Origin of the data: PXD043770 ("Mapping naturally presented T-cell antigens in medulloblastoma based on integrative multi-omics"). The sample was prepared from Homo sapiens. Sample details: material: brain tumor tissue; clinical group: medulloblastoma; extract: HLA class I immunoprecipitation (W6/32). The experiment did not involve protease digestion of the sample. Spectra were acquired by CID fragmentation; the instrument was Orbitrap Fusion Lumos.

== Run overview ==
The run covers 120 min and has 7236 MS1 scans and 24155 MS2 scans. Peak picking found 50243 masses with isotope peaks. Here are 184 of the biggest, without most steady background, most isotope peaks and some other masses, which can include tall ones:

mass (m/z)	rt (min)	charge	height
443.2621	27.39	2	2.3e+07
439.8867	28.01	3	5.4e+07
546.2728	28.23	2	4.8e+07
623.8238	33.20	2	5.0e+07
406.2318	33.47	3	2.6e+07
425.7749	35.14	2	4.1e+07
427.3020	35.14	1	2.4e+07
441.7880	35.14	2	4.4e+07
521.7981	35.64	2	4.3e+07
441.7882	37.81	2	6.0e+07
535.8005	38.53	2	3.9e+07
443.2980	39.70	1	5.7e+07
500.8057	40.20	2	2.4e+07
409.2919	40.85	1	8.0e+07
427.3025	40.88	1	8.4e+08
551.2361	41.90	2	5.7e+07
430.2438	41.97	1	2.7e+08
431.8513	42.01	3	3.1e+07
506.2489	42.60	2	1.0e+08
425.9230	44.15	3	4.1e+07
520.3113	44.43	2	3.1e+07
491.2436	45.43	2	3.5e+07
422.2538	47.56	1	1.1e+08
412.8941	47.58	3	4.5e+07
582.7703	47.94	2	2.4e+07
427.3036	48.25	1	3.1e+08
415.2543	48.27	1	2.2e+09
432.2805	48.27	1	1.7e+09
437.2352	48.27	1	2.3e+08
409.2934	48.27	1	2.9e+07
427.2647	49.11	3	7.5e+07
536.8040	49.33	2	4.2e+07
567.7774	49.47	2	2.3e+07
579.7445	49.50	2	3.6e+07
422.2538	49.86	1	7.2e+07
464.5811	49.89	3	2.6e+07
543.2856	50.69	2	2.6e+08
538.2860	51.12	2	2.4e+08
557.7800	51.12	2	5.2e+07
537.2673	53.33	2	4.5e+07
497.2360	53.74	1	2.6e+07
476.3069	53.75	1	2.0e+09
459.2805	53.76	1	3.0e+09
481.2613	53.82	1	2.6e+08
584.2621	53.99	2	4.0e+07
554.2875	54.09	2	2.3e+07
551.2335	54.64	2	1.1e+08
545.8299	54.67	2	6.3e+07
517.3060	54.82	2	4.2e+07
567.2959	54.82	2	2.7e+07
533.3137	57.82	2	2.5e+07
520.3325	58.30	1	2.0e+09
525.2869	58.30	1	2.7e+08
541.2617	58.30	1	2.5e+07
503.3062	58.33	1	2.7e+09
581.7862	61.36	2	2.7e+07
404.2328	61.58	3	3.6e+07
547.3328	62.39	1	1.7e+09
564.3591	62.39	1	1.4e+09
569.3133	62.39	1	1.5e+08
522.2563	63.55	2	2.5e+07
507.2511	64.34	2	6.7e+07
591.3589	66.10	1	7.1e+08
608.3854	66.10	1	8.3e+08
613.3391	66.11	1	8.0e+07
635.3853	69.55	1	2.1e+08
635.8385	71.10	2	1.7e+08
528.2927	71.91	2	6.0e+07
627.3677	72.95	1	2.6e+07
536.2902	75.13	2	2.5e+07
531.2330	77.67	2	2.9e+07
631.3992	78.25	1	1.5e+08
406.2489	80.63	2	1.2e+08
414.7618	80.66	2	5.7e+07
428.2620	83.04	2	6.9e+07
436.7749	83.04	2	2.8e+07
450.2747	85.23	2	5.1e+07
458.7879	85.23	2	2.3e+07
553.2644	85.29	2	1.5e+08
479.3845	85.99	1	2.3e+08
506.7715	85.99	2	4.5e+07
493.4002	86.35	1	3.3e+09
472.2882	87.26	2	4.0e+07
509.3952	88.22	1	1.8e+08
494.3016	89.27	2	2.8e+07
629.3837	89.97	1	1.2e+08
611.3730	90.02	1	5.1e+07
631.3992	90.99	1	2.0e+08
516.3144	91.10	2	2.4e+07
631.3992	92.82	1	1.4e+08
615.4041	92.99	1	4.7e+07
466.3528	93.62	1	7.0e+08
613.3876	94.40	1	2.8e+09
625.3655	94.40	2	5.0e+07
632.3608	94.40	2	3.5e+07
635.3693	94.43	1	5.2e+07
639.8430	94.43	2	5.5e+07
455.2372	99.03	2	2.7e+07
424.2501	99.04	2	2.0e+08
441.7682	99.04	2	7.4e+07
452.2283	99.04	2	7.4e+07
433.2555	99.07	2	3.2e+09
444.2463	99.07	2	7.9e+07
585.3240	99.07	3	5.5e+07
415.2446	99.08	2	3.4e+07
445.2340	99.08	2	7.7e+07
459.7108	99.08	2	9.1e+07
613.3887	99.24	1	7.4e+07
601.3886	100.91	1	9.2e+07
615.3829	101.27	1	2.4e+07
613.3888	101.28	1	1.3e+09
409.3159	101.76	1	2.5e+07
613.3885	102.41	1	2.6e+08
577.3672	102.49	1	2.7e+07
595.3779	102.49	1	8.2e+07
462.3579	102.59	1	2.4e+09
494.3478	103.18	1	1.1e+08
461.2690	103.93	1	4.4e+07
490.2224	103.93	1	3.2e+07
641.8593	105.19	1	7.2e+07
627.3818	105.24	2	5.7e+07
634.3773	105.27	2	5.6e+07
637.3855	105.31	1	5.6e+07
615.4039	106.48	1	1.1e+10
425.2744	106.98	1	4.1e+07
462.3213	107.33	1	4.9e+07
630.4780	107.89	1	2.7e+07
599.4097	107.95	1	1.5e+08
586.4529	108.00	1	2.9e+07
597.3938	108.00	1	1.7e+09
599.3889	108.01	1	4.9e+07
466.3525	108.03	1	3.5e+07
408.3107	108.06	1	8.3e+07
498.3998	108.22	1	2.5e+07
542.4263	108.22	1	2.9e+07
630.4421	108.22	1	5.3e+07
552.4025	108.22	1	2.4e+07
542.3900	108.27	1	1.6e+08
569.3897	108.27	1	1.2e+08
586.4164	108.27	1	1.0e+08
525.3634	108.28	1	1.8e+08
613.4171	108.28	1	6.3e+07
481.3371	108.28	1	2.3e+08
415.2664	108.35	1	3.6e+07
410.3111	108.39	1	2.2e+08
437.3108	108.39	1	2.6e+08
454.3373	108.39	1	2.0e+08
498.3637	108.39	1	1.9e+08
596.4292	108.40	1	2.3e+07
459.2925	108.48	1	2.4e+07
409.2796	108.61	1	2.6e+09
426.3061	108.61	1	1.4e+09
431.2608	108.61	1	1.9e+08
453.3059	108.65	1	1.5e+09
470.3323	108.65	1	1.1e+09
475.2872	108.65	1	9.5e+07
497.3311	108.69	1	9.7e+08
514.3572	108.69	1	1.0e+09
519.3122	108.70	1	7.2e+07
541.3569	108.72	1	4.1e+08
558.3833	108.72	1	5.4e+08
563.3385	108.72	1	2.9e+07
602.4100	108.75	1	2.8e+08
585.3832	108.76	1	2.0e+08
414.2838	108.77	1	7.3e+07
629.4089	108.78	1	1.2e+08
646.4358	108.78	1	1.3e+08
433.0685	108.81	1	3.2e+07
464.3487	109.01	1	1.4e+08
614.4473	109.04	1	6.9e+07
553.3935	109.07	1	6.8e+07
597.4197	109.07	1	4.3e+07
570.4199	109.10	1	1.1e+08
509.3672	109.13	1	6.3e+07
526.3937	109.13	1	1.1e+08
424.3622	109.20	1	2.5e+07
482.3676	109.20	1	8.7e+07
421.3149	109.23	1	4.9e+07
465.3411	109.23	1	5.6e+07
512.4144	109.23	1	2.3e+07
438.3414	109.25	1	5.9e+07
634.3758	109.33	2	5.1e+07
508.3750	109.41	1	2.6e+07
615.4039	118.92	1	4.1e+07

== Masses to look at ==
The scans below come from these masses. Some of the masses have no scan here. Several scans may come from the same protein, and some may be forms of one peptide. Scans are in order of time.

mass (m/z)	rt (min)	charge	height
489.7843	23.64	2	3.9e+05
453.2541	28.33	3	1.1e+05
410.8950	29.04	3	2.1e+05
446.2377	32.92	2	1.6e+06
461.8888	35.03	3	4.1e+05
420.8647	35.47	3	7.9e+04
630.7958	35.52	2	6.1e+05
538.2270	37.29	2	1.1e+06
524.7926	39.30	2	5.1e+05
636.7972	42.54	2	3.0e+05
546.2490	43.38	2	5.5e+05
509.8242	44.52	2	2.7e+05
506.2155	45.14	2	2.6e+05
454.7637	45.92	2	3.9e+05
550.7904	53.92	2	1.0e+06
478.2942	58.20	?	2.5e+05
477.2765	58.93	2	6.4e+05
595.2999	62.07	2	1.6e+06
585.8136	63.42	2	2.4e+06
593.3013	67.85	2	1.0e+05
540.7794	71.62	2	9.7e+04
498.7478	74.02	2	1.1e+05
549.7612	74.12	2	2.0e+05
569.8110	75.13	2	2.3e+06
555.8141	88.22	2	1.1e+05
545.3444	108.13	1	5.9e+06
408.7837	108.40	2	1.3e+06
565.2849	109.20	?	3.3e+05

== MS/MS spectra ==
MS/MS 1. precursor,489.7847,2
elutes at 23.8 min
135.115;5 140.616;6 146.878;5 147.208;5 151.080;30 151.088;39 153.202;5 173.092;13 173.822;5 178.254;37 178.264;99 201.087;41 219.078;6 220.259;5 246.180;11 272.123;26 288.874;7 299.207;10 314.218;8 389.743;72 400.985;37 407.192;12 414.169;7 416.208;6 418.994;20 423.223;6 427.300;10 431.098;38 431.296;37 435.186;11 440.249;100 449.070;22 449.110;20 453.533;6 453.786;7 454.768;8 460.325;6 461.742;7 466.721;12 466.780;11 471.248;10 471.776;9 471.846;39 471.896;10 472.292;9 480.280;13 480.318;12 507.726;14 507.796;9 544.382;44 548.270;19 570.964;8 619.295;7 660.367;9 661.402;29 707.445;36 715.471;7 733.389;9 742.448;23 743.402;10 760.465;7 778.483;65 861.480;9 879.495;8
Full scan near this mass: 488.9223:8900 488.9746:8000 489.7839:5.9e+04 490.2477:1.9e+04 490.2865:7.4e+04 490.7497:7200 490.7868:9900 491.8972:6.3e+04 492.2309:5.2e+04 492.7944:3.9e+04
First choice: AEAYLGKKV
Est. probability: 0.99
Protein: Endoplasmic reticulum chaperone BiP (HSPA5, P11021)
Identified fragments: 173.092 a2; 201.087 b2; 246.180 y2; 272.123 b3; 299.207 LGK internal; 314.218 GKK internal; 389.743 y7^2+; 407.192 a4; 427.300 LGKK internal; 431.296 y4; 435.186 b4; 544.382 y5; 548.270 b5; 707.445 y6; 733.389 b7; 778.483 y7; 861.480 b8

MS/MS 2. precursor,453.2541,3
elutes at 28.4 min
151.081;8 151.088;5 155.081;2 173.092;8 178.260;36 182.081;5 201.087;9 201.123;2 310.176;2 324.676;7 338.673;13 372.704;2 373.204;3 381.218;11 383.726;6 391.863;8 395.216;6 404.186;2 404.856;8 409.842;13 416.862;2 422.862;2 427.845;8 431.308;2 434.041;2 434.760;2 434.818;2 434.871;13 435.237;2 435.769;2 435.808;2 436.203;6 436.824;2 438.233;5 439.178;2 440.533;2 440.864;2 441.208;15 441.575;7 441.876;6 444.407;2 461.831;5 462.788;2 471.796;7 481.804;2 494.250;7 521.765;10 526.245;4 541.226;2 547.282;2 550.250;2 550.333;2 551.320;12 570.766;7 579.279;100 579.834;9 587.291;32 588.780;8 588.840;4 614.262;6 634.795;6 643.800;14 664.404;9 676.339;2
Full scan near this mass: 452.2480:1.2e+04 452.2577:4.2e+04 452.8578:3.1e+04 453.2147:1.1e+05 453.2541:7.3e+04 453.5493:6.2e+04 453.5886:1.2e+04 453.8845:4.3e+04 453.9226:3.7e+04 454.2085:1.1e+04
First choice: EEHKAVILQKY
Est. probability: 0.90
Protein: Unconventional myosin-Vc (MYO5C, Q9NQX4)
Identified fragments: 182.081 y1; 310.176 y2; 338.673 b6-18^2+; 395.216 b7-18^2+; 438.233 y3; 481.804 y8^2+; 550.333 y9^2+; 551.320 y4; 579.834 b10-18^2+; 588.840 b10^2+; 664.404 y5; 676.339 b6-18

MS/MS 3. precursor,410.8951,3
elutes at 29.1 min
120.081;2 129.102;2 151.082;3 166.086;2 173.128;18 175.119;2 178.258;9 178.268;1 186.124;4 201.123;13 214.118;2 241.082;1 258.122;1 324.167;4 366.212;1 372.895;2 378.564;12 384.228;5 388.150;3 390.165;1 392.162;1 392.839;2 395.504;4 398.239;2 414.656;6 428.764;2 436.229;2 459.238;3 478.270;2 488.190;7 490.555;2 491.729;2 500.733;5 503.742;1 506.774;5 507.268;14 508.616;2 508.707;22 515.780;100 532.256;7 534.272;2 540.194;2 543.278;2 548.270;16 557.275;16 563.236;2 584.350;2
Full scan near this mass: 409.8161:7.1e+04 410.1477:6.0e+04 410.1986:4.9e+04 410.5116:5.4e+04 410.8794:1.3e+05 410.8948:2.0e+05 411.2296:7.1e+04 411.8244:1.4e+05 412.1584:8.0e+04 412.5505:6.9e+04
First choice: TVIRNPNGGFR
Est. probability: 0.99
Protein: Plasma membrane calcium-transporting ATPase 4 (ATP2B4, P23634)
Identified fragments: 120.081 imm(F); 173.128 a2; 175.119 y1; 201.123 b2; 324.167 y6^2+; 436.229 y4; 459.238 y8^2+; 507.268 y9-17^2+; 515.780 y9^2+; 584.350 b5

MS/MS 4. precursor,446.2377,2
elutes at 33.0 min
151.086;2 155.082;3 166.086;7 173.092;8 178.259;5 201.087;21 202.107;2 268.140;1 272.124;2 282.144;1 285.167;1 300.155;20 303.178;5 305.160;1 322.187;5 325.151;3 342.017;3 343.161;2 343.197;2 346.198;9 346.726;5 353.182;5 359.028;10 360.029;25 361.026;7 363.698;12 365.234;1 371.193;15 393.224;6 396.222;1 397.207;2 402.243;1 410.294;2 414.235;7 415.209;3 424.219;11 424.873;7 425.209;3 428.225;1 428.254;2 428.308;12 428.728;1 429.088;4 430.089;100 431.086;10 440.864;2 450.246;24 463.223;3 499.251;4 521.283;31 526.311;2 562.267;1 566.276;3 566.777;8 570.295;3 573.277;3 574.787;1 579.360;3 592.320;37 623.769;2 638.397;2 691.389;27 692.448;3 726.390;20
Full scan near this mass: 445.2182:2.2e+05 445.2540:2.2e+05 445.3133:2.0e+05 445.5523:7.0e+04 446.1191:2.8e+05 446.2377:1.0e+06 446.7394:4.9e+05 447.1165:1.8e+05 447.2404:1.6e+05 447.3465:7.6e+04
First choice: AEVAAGARF
Est. probability: 0.99
Protein: Periaxin (PRX, Q9BXM0)
Identified fragments: 166.086 y1; 173.092 a2; 201.087 b2; 282.144 b3-18; 285.167 GAR internal; 300.155 b3; 305.160 y2-17; 322.187 y2; 343.197 a4; 346.198 y7^2+; 353.182 b4-18; 363.698 b8^2+; 371.193 b4; 393.224 y3; 424.219 b5-18; 450.246 y4; 499.251 b6; 521.283 y5; 592.320 y6; 691.389 y7; 726.390 b8

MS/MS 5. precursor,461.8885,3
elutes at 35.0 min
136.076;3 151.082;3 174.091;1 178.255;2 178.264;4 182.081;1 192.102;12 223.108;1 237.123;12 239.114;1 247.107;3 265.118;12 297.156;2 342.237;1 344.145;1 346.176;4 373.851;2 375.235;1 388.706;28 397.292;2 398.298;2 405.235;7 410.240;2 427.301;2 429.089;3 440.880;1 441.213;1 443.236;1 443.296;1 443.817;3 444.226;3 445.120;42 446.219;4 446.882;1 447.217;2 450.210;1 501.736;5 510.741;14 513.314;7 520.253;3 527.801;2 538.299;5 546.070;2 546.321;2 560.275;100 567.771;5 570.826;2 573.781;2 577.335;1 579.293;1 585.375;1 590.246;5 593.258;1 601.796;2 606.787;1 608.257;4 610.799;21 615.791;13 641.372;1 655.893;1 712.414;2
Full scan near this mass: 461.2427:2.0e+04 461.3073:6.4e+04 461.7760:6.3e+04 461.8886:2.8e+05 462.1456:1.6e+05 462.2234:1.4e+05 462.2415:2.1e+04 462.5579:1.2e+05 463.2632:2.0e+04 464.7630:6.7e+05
First choice: YTVEDTHYVTR
Est. probability: 0.99
Protein: Protein flightless-1 homolog (FLII, Q13045)
Identified fragments: 136.076 imm(Y); 237.123 a2; 239.114 TH internal; 247.107 b2-18; 265.118 b2; 344.145 VED internal; 346.176 b3-18; 373.851 y9^3+; 375.235 y3; 388.706 y6^2+; 446.219 y7^2+; 501.736 y8-18^2+; 510.741 y8^2+; 538.299 y4; 560.275 y9^2+; 590.246 b5-18; 601.796 y10-18^2+; 608.257 b5; 610.799 y10^2+

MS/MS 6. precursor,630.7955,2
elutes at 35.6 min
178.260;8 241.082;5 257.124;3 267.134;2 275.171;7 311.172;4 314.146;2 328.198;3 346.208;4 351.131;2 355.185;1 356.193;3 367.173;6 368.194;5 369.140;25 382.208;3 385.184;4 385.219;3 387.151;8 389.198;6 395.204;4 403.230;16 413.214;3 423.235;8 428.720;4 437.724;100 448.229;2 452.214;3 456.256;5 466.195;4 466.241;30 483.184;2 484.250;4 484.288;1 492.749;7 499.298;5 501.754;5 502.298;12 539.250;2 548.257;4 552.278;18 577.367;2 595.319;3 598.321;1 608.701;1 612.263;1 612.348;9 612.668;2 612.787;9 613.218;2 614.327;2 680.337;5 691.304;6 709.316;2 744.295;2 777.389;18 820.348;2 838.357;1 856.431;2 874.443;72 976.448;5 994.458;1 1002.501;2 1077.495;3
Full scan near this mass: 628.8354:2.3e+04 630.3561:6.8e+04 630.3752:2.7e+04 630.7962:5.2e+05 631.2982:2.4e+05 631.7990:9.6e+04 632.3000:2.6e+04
First choice: EEQPPGAERTF
Est. probability: 0.99
Protein: Periaxin (PRX, Q9BXM0)
Identified fragments: 241.082 b2-18; 267.134 y2; 369.140 b3-18; 387.151 b3; 389.198 y7^2+; 423.235 y3; 428.720 y8-18^2+; 437.724 y8^2+; 452.214 EQPP internal; 466.195 b4-18; 492.749 y9-18^2+; 501.754 y9^2+; 539.250 b10-18^2+; 548.257 b10^2+; 552.278 y4; 680.337 y6; 691.304 b7-18; 709.316 b7; 777.389 y7; 820.348 b8-18; 838.357 b8; 856.431 y8-18; 874.443 y8; 976.448 b9-18; 994.458 b9; 1002.501 y9; 1077.495 b10-18

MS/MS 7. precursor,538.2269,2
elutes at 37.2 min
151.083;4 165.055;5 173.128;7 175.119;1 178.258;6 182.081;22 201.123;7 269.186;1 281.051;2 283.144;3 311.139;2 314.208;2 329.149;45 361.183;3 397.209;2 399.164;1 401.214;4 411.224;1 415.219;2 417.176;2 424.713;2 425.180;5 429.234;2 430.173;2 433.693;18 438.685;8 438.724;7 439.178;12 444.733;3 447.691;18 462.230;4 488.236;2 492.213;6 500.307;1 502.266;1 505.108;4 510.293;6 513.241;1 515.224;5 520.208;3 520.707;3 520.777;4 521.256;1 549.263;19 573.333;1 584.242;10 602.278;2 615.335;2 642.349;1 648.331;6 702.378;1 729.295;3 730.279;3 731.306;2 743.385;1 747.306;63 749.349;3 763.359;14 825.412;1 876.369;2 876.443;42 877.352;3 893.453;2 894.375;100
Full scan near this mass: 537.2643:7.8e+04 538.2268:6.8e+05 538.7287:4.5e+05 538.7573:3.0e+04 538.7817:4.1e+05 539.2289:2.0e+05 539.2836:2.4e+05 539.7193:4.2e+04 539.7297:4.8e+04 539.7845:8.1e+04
First choice: SSHSNAYFY
Est. probability: 0.99
Protein: CAAX prenyl protease 1 homolog (ZMPSTE24, O75844)
Identified fragments: 182.081 y1; 311.139 y2-18; 329.149 y2; 399.164 b4; 438.685 b8-18^2+; 439.178 b8-17^2+; 447.691 b8^2+; 492.213 y3; 584.242 b6; 729.295 b7-18; 730.279 b7-17; 747.306 b7; 876.369 b8-18; 877.352 b8-17; 894.375 b8
Apparently also in the isolation window: TVIDVSTADR [z=2] - 175.119 y1; 201.123 b2; 314.208 b3; 361.183 y3; 429.234 b4; 462.230 y4; 549.263 y5; 615.335 b6; 648.331 y6; 763.359 y7; 876.443 y8

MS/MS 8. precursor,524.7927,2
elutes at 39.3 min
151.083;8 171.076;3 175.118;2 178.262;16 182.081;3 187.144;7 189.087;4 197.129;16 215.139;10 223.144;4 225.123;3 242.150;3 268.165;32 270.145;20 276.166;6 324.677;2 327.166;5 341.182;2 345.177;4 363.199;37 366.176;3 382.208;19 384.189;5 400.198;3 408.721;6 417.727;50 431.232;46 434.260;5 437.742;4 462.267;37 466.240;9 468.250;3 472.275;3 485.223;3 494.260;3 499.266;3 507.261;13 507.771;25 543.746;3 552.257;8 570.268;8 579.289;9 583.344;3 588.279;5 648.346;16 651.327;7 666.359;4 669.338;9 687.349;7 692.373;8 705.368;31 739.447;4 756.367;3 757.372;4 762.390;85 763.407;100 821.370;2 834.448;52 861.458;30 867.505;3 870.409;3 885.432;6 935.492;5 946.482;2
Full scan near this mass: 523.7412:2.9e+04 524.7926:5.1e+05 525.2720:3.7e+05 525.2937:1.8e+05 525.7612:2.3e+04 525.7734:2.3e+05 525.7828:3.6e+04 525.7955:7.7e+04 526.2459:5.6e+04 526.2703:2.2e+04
First choice: ITAPTVRQY
Est. probability: 0.99
Protein: Phosphatidylserine synthase 1 (PTDSS1, P48651)
Identified fragments: 182.081 y1; 187.144 a2; 197.129 b2-18; 215.139 b2; 268.165 b3-18; 270.145 TAP internal; 324.677 y5-18^2+; 382.208 y6^2+; 408.721 y7-18^2+; 417.727 y7^2+; 434.260 b8^2+; 466.240 y3; 468.250 y8^2+; 583.344 b6; 648.346 y5-18; 666.359 y5; 739.447 b7; 763.407 y6; 834.448 y7; 867.505 b8; 935.492 y8
Apparently also in the isolation window: STVGGWVSTR [z=2] - 175.118 y1; 189.087 b2; 276.166 y2; 345.177 b4; 363.199 y3; 462.267 y4; 588.279 b6; 687.349 b7; 705.368 y6; 762.390 y7; 861.458 y8

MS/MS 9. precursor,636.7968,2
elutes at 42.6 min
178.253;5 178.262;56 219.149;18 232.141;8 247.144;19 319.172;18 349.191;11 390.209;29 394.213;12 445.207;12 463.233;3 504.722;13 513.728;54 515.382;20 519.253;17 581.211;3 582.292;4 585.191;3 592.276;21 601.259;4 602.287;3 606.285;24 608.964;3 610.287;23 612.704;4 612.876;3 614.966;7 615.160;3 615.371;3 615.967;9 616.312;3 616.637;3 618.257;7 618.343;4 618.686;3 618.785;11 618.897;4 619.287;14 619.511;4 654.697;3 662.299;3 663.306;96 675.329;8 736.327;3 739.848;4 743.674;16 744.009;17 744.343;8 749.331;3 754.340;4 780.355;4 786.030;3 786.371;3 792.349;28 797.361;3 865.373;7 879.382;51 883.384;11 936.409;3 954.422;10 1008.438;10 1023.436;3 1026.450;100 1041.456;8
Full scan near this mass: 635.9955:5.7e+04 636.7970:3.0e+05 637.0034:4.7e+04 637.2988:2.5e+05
First choice: FVFSEGSEASGR
Est. probability: 0.99
Protein: Leucine-rich repeat and WD repeat-containing protein 1 (LRWD1, Q9UFC0)
Identified fragments: 219.149 a2; 232.141 y2; 247.144 b2; 319.172 y3; 390.209 y4; 394.213 b3; 463.233 b4-18; 504.722 y10-18^2+; 513.728 y10^2+; 519.253 y5; 582.292 a5; 592.276 b5-18; 606.285 y6; 610.287 b5; 663.306 y7; 736.327 b7-18; 754.340 b7; 792.349 y8; 865.373 b8-18; 879.382 y9; 883.384 b8; 936.409 b9-18; 954.422 b9; 1008.438 y10-18; 1023.436 b10-18; 1026.450 y10; 1041.456 b10

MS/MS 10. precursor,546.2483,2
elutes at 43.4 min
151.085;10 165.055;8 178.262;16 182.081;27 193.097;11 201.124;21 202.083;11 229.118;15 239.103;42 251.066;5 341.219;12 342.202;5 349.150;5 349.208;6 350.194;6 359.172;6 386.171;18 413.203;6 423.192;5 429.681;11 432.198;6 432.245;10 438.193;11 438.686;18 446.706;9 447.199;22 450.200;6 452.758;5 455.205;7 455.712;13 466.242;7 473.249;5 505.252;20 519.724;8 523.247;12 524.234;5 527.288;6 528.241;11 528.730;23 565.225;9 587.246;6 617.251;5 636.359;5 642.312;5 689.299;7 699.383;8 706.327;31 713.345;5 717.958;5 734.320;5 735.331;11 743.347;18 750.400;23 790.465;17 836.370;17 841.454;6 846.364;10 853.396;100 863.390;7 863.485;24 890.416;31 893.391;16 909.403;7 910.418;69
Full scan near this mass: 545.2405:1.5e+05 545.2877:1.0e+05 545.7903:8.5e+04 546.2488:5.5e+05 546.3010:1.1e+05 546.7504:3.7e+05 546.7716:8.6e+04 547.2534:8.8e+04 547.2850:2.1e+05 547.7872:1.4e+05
First choice: SNFRSNFGY
Est. probability: 0.99
Protein: Proteasome subunit alpha type-3 (PSMA3, P25788)
Identified fragments: 182.081 y1; 202.083 b2; 239.103 y2; 349.150 b3; 386.171 y3; 446.706 b8-18^2+; 447.199 b8-17^2+; 455.712 b8^2+; 505.252 b4; 587.246 y5; 689.299 b6-17; 706.327 b6; 743.347 y6; 836.370 b7-17; 853.396 b7; 890.416 y7; 893.391 b8-17; 910.418 b8

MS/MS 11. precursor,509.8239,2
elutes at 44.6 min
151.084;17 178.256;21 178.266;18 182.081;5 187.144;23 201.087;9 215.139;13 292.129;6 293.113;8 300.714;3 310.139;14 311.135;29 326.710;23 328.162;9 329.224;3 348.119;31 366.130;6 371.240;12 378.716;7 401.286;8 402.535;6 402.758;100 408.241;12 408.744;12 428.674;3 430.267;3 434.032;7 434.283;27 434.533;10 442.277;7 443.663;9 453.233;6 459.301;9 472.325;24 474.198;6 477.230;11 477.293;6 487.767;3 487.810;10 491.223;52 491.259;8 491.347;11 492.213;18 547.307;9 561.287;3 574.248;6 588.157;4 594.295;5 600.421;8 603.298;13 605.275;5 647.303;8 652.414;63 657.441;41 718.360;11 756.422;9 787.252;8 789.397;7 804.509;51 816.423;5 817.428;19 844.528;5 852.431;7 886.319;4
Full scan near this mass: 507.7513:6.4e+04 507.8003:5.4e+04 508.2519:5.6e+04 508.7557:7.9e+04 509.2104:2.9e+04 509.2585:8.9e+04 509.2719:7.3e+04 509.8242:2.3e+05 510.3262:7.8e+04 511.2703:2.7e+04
First choice: TLFGKAILR
Est. probability: 0.99
Protein: Sphingosine-1-phosphate phosphatase 1 (SGPP1, Q9BX95)
Identified fragments: 187.144 a2; 215.139 b2; 300.714 y5^2+; 329.224 y6^2+; 401.286 y3; 402.758 y7^2+; 459.301 y8^2+; 472.325 y4; 600.421 y5; 657.441 y6; 804.509 y7; 844.528 b8

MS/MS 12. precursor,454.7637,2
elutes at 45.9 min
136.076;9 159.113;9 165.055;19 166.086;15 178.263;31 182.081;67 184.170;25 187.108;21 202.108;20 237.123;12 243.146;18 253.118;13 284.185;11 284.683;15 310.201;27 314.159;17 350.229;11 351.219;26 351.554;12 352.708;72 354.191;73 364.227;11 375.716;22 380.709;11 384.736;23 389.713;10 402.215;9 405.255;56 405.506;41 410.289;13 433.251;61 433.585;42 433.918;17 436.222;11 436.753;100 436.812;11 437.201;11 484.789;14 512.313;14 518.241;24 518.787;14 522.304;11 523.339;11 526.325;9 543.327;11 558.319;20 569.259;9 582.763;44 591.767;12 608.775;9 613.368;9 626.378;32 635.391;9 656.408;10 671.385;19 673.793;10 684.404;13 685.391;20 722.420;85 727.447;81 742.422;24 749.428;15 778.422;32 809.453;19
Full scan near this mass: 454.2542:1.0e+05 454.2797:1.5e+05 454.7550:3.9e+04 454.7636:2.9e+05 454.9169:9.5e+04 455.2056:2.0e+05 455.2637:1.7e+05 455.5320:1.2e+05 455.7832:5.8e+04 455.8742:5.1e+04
First choice: VSSLRLAY
Est. probability: 0.99
Protein: ADP-ribosylation factor GTPase-activating protein 3 (ARFGAP3, Q9NP61)
Identified fragments: 136.076 imm(Y); 159.113 a2; 182.081 y1; 187.108 b2; 253.118 y2; 352.708 y6-18^2+; 364.227 b7^2+; 522.304 y4; 543.327 b5; 635.391 y5; 656.408 b6; 722.420 y6; 727.447 b7; 809.453 y7

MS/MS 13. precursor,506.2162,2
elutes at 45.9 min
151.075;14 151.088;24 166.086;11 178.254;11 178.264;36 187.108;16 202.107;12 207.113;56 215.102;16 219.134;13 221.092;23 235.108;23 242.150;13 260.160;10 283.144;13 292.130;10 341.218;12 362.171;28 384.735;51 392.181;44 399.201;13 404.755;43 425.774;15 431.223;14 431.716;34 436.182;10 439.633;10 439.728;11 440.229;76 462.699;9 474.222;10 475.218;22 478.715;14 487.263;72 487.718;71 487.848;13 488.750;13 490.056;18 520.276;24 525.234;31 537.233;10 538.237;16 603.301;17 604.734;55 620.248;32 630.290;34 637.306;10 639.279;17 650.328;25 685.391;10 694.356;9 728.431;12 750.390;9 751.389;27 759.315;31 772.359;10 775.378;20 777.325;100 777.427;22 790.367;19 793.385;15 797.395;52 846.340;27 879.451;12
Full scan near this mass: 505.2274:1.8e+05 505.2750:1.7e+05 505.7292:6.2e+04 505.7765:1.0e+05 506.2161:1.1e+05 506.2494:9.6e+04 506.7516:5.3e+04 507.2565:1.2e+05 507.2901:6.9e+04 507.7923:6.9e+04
First choice: SFM[Oxidation]THPEF
Est. probability: 0.99
Protein: Plasma membrane calcium-transporting ATPase 4 (ATP2B4, P23634)
Identified fragments: 166.086 y1; 207.113 a2; 235.108 b2; 392.181 y3; 462.699 y7^2+; 620.248 b5; 630.290 y5; 759.315 y6-18; 777.325 y6; 846.340 b7

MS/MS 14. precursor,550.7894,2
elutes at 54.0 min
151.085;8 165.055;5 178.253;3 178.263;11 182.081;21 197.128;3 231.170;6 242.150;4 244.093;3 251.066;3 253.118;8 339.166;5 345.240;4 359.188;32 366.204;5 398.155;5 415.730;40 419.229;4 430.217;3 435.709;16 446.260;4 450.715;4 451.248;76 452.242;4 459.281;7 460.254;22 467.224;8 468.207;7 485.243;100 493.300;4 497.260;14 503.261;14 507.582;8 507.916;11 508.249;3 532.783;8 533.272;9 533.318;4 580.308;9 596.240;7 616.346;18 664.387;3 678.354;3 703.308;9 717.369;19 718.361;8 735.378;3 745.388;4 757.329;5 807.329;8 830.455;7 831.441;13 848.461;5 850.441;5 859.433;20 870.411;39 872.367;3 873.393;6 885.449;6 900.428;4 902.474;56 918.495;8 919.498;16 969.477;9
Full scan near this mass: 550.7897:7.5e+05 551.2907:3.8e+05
First choice: QINELHLAY
Est. probability: 0.99
Protein: Ankyrin repeat and SOCS box protein 3 (ASB3, Q9Y575)
Identified fragments: 182.081 y1; 242.150 b2; 244.093 NE internal; 253.118 y2; 339.166 b3-17; 359.188 b6-18^2+; 366.204 y3; 415.730 b7-18^2+; 430.217 y7^2+; 451.248 b8-18^2+; 460.254 b8^2+; 467.224 b4-18; 468.207 b4-17; 503.261 y4; 580.308 b5-18; 616.346 y5; 717.369 b6-18; 735.378 b6; 745.388 y6; 830.455 b7-18; 831.441 b7-17; 848.461 b7; 859.433 y7; 902.474 b8-17; 919.498 b8

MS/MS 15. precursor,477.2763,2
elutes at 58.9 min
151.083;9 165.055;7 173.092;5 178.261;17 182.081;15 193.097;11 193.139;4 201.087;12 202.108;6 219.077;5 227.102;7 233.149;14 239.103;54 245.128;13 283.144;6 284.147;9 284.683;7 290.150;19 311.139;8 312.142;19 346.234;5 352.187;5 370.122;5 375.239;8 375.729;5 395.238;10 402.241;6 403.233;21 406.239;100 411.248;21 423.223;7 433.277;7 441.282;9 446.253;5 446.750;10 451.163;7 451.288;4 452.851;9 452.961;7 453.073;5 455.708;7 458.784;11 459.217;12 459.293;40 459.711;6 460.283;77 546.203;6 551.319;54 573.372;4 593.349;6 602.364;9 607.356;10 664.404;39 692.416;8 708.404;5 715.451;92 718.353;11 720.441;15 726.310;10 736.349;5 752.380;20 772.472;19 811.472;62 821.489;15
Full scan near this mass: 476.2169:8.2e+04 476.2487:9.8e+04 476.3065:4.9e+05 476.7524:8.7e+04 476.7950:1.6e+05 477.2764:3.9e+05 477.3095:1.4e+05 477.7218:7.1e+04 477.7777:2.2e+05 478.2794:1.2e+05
First choice: AAFLKAIGY
Est. probability: 0.99
Protein: Splicing factor 3B subunit 1 (SF3B1, O75533)
Identified fragments: 182.081 y1; 239.103 y2; 290.150 b3; 352.187 y3; 375.239 a4; 403.233 b4; 406.239 y7^2+; 423.223 y4; 551.319 y5; 602.364 b6; 664.404 y6; 715.451 b7; 772.472 b8; 811.472 y7

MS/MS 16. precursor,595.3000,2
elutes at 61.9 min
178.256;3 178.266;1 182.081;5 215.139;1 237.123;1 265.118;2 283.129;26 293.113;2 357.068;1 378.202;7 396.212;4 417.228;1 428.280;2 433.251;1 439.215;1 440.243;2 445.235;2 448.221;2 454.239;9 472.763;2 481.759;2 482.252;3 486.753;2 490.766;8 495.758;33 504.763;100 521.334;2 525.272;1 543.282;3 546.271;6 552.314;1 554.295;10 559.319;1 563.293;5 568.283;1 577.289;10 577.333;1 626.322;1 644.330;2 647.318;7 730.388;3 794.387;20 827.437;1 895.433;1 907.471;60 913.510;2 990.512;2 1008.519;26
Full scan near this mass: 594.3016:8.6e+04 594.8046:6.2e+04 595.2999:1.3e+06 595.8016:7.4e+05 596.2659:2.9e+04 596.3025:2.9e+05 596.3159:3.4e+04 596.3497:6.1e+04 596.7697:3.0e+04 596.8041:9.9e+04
First choice: RM[Oxidation]LETFLTY
Est. probability: 0.99
Protein: Ras-specific guanine nucleotide-releasing factor 2 (RASGRF2, O14827)
Identified fragments: 182.081 y1; 215.139 LT internal; 265.118 y2-18; 283.129 y2; 378.202 y3-18; 396.212 y3; 417.228 b3; 445.235 b7-18^2+; 454.239 b7^2+; 495.758 b8-18^2+; 504.763 b8^2+; 525.272 y4-18; 543.282 y4; 546.271 b4; 626.322 y5-18; 644.330 y5; 647.318 b5; 730.388 b6-64; 794.387 b6; 907.471 b7; 990.512 b8-18; 1008.519 b8

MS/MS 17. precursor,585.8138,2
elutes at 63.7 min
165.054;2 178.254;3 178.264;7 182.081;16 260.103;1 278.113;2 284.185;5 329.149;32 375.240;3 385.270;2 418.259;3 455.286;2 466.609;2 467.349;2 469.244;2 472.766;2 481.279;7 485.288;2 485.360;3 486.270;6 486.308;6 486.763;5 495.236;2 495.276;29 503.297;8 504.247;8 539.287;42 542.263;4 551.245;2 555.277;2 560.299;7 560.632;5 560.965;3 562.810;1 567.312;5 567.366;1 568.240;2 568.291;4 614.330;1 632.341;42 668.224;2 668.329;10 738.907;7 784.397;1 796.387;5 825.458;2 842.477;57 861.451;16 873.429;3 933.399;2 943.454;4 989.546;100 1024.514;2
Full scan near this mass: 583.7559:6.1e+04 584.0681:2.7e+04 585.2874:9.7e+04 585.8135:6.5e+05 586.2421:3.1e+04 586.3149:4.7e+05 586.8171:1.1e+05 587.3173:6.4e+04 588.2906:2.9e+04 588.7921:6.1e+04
First choice: KVFQEPLFY
Est. probability: 0.99
Protein: Procathepsin L (CTSL, P07711)
Identified fragments: 182.081 y1; 329.149 y2; 375.240 b3; 485.288 b4-18; 486.270 b4-17; 486.763 b8-17^2+; 495.276 b8^2+; 503.297 b4; 504.247 VFQE internal; 539.287 y4; 614.330 b5-18; 632.341 b5; 668.329 y5; 796.387 y6; 825.458 b7-17; 842.477 b7; 943.454 y7; 989.546 b8; 1024.514 y8-18

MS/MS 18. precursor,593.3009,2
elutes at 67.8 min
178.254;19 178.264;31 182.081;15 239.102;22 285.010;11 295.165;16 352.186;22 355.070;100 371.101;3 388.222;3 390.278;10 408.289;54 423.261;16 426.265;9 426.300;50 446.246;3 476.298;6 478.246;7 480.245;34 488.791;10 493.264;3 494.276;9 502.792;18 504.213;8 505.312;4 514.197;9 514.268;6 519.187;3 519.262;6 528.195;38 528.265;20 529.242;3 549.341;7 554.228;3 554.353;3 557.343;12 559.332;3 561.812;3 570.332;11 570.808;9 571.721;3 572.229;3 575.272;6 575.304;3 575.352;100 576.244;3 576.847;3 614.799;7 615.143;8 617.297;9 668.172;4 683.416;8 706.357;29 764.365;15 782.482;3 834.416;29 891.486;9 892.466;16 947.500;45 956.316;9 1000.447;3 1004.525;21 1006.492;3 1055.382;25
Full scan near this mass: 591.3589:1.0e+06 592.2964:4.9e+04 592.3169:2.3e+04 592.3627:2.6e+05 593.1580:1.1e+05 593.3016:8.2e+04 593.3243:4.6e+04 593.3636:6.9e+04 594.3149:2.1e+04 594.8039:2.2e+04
First choice: KYWDIQIGY
Est. probability: 0.99
Protein: Thrombospondin type-1 domain-containing protein 7A (THSD7A, Q9UPZ6)
Identified fragments: 182.081 y1; 239.102 y2; 352.186 y3; 478.246 b3; 480.245 y4; 576.244 b4-17; 706.357 b5; 834.416 b6; 947.500 b7; 1004.525 b8

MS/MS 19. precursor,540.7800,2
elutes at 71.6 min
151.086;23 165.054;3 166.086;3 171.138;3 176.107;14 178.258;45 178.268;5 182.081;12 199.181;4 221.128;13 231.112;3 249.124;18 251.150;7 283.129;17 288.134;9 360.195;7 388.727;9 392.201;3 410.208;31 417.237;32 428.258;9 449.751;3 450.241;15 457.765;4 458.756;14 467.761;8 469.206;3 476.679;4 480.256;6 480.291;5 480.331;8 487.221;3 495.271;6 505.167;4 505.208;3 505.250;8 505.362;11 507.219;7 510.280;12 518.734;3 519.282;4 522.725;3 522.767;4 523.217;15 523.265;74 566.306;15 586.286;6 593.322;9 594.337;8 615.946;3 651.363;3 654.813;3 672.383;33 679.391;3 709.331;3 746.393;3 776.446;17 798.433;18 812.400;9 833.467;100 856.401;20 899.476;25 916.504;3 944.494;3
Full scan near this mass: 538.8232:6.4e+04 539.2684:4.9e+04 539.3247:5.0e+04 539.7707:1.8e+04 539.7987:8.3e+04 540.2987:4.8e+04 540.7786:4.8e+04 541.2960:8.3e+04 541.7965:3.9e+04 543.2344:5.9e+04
First choice: HLPFVGFTY
Est. probability: 0.99
Protein: Serine/threonine-protein kinase MRCK alpha (CDC42BPA, Q5VT25) (or a close relative)
Identified fragments: 182.081 y1; 251.150 b2; 283.129 y2; 450.241 b8^2+; 469.206 y4-18; 487.221 y4; 495.271 b4; 586.286 y5; 594.337 b5; 651.363 b6; 798.433 b7; 812.400 y7-18; 899.476 b8

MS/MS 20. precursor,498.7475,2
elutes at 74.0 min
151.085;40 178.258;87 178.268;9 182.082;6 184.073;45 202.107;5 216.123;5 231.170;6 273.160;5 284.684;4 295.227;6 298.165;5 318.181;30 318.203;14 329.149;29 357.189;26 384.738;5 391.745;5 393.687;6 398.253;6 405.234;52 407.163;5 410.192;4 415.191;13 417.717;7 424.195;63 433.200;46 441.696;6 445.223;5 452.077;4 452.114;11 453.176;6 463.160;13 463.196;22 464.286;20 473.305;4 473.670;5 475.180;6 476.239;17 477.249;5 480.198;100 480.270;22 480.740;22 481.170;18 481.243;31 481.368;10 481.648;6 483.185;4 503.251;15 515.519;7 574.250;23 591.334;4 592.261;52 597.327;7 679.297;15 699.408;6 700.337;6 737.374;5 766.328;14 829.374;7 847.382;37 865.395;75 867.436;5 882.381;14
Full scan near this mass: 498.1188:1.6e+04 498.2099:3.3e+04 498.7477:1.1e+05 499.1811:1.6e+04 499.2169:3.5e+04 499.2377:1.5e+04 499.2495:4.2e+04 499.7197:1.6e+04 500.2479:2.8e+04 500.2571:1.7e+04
First choice: EEFSVSSVL
Est. probability: 0.99
Protein: Serine/threonine-protein kinase MRCK alpha (CDC42BPA, Q5VT25)
Identified fragments: 231.170 y2; 318.203 y3; 405.234 y4; 475.180 b4-18; 574.250 b5-18; 591.334 y6; 592.261 b5; 679.297 b6; 766.328 b7; 847.382 b8-18; 865.395 b8

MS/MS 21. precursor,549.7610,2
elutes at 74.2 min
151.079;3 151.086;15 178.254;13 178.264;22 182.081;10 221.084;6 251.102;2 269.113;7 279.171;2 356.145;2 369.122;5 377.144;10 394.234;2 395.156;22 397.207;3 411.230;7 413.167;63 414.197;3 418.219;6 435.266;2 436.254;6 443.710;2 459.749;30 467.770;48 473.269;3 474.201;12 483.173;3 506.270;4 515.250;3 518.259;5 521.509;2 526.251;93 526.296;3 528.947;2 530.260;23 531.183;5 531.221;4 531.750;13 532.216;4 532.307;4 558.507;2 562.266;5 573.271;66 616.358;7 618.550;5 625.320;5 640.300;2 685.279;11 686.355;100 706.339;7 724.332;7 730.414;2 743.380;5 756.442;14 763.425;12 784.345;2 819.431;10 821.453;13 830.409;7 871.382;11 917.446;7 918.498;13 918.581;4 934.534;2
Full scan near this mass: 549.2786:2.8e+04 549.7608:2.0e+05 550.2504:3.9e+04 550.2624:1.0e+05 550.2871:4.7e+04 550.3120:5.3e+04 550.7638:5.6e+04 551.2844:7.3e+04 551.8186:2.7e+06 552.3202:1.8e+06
First choice: YFYVIGSSY
Est. probability: 0.99
Protein: Coatomer subunit zeta-1 (COPZ1, P61923)
Identified fragments: 182.081 y1; 251.102 y2-18; 269.113 y2; 356.145 y3; 395.156 y4-18; 413.167 y4; 474.201 b3; 526.251 y5; 573.271 b4; 625.320 y6; 686.355 b5; 743.380 b6; 830.409 b7; 917.446 b8

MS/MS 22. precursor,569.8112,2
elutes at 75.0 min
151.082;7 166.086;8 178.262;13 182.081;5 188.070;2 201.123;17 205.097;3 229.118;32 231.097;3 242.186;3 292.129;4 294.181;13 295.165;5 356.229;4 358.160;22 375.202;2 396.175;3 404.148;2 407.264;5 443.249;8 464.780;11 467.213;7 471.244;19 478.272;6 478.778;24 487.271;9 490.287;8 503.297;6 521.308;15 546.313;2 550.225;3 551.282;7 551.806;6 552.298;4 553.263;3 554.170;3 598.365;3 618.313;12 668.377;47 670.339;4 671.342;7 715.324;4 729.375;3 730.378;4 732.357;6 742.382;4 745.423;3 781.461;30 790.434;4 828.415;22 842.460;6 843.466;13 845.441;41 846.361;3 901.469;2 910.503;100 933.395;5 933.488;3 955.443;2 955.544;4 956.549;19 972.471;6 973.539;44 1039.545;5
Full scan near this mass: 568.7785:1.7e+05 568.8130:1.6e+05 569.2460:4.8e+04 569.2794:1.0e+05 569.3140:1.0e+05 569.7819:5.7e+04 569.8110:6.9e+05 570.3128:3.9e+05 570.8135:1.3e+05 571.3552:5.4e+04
First choice: VEEIFNLKF
Est. probability: 0.99
Protein: General transcription factor II-I (GTF2I, P78347)
Identified fragments: 166.086 y1; 201.123 a2; 229.118 b2; 242.186 LK internal; 294.181 y2; 356.229 NLK internal; 358.160 b3; 375.202 IFN internal; 407.264 y3; 443.249 a4; 471.244 b4; 487.271 b8^2+; 503.297 y4-18; 521.308 y4; 618.313 b5; 668.377 y5; 715.324 b6-17; 732.357 b6; 781.461 y6; 828.415 b7-17; 845.441 b7; 910.503 y7; 973.539 b8; 1039.545 y8

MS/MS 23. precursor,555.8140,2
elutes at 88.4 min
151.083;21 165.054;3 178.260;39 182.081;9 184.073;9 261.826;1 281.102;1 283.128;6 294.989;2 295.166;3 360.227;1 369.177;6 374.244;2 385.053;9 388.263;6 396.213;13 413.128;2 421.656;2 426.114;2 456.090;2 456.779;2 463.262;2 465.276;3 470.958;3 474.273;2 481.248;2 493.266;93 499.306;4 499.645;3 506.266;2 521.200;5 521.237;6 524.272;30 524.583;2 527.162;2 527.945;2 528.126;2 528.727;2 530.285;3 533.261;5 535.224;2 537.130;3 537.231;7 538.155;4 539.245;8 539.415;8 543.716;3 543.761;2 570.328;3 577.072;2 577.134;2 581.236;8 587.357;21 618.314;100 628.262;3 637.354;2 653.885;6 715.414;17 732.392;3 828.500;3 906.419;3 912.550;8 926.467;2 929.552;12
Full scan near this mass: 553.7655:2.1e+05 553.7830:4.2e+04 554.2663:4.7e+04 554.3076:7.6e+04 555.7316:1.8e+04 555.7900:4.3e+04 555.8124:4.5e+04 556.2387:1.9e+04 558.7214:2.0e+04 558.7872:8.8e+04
First choice: FVLNIQLTY
Est. probability: 0.99
Protein: Unconventional myosin-Vc (MYO5C, Q9NQX4)
Identified fragments: 182.081 y1; 283.128 y2; 360.227 b3; 396.213 y3; 474.273 b4; 506.266 y4-18; 524.272 y4; 570.328 b5-17; 587.357 b5; 637.354 y5; 715.414 b6; 828.500 b7; 929.552 b8

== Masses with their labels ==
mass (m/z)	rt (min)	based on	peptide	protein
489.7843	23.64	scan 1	AEAYLGKKV	HSPA5
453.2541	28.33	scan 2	EEHKAVILQKY	MYO5C
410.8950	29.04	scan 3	TVIRNPNGGFR	ATP2B4
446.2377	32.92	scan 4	AEVAAGARF	PRX
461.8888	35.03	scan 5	YTVEDTHYVTR	FLII
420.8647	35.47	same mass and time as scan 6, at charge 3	EEQPPGAERTF	PRX
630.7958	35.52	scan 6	EEQPPGAERTF	PRX
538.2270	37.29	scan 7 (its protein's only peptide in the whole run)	SSHSNAYFY	ZMPSTE24 (rests on one peptide)
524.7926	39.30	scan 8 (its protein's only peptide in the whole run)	ITAPTVRQY	PTDSS1 (rests on one peptide)
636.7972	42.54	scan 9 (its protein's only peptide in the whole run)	FVFSEGSEASGR	LRWD1 (rests on one peptide)
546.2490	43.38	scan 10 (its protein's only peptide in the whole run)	SNFRSNFGY	PSMA3 (rests on one peptide)
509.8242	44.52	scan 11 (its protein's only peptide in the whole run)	TLFGKAILR	SGPP1 (rests on one peptide)
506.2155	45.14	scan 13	SFM[Oxidation]THPEF	ATP2B4
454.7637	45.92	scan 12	VSSLRLAY	ARFGAP3
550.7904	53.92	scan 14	QINELHLAY	ASB3
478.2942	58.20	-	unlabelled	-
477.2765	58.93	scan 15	AAFLKAIGY	SF3B1
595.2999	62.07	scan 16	RM[Oxidation]LETFLTY	RASGRF2
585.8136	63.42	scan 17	KVFQEPLFY	CTSL
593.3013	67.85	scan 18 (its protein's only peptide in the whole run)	KYWDIQIGY	THSD7A (rests on one peptide)
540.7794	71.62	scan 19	HLPFVGFTY	CDC42BPA (or a close relative)
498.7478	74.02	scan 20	EEFSVSSVL	CDC42BPA
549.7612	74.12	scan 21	YFYVIGSSY	COPZ1
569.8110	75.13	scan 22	VEEIFNLKF	GTF2I
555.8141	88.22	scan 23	FVLNIQLTY	MYO5C
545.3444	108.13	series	likely an ethoxylated polymer, one of a series with steps of C2H4O	-
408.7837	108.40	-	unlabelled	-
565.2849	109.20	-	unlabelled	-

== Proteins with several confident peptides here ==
- Scans 2 and 23: 2 peptides of Unconventional myosin-Vc (MYO5C, Q9NQX4). These scans cover residues 855-865 and 881-889 of its 1742 residues.
- Scans 3 and 13: 2 peptides of Plasma membrane calcium-transporting ATPase 4 (ATP2B4, P23634). These scans cover residues 577-587 and 1165-1172 of its 1241 residues.
- Scans 4 and 6: 2 peptides of Periaxin (PRX, Q9BXM0). These scans cover residues 221-229 and 1262-1272 of its 1461 residues.
- Scans 19 and 20: 2 peptides of Serine/threonine-protein kinase MRCK alpha (CDC42BPA, Q5VT25). These scans cover residues 396-404 and 1139-1147 of its 1732 residues. 1 of the peptides could also come from a close relative.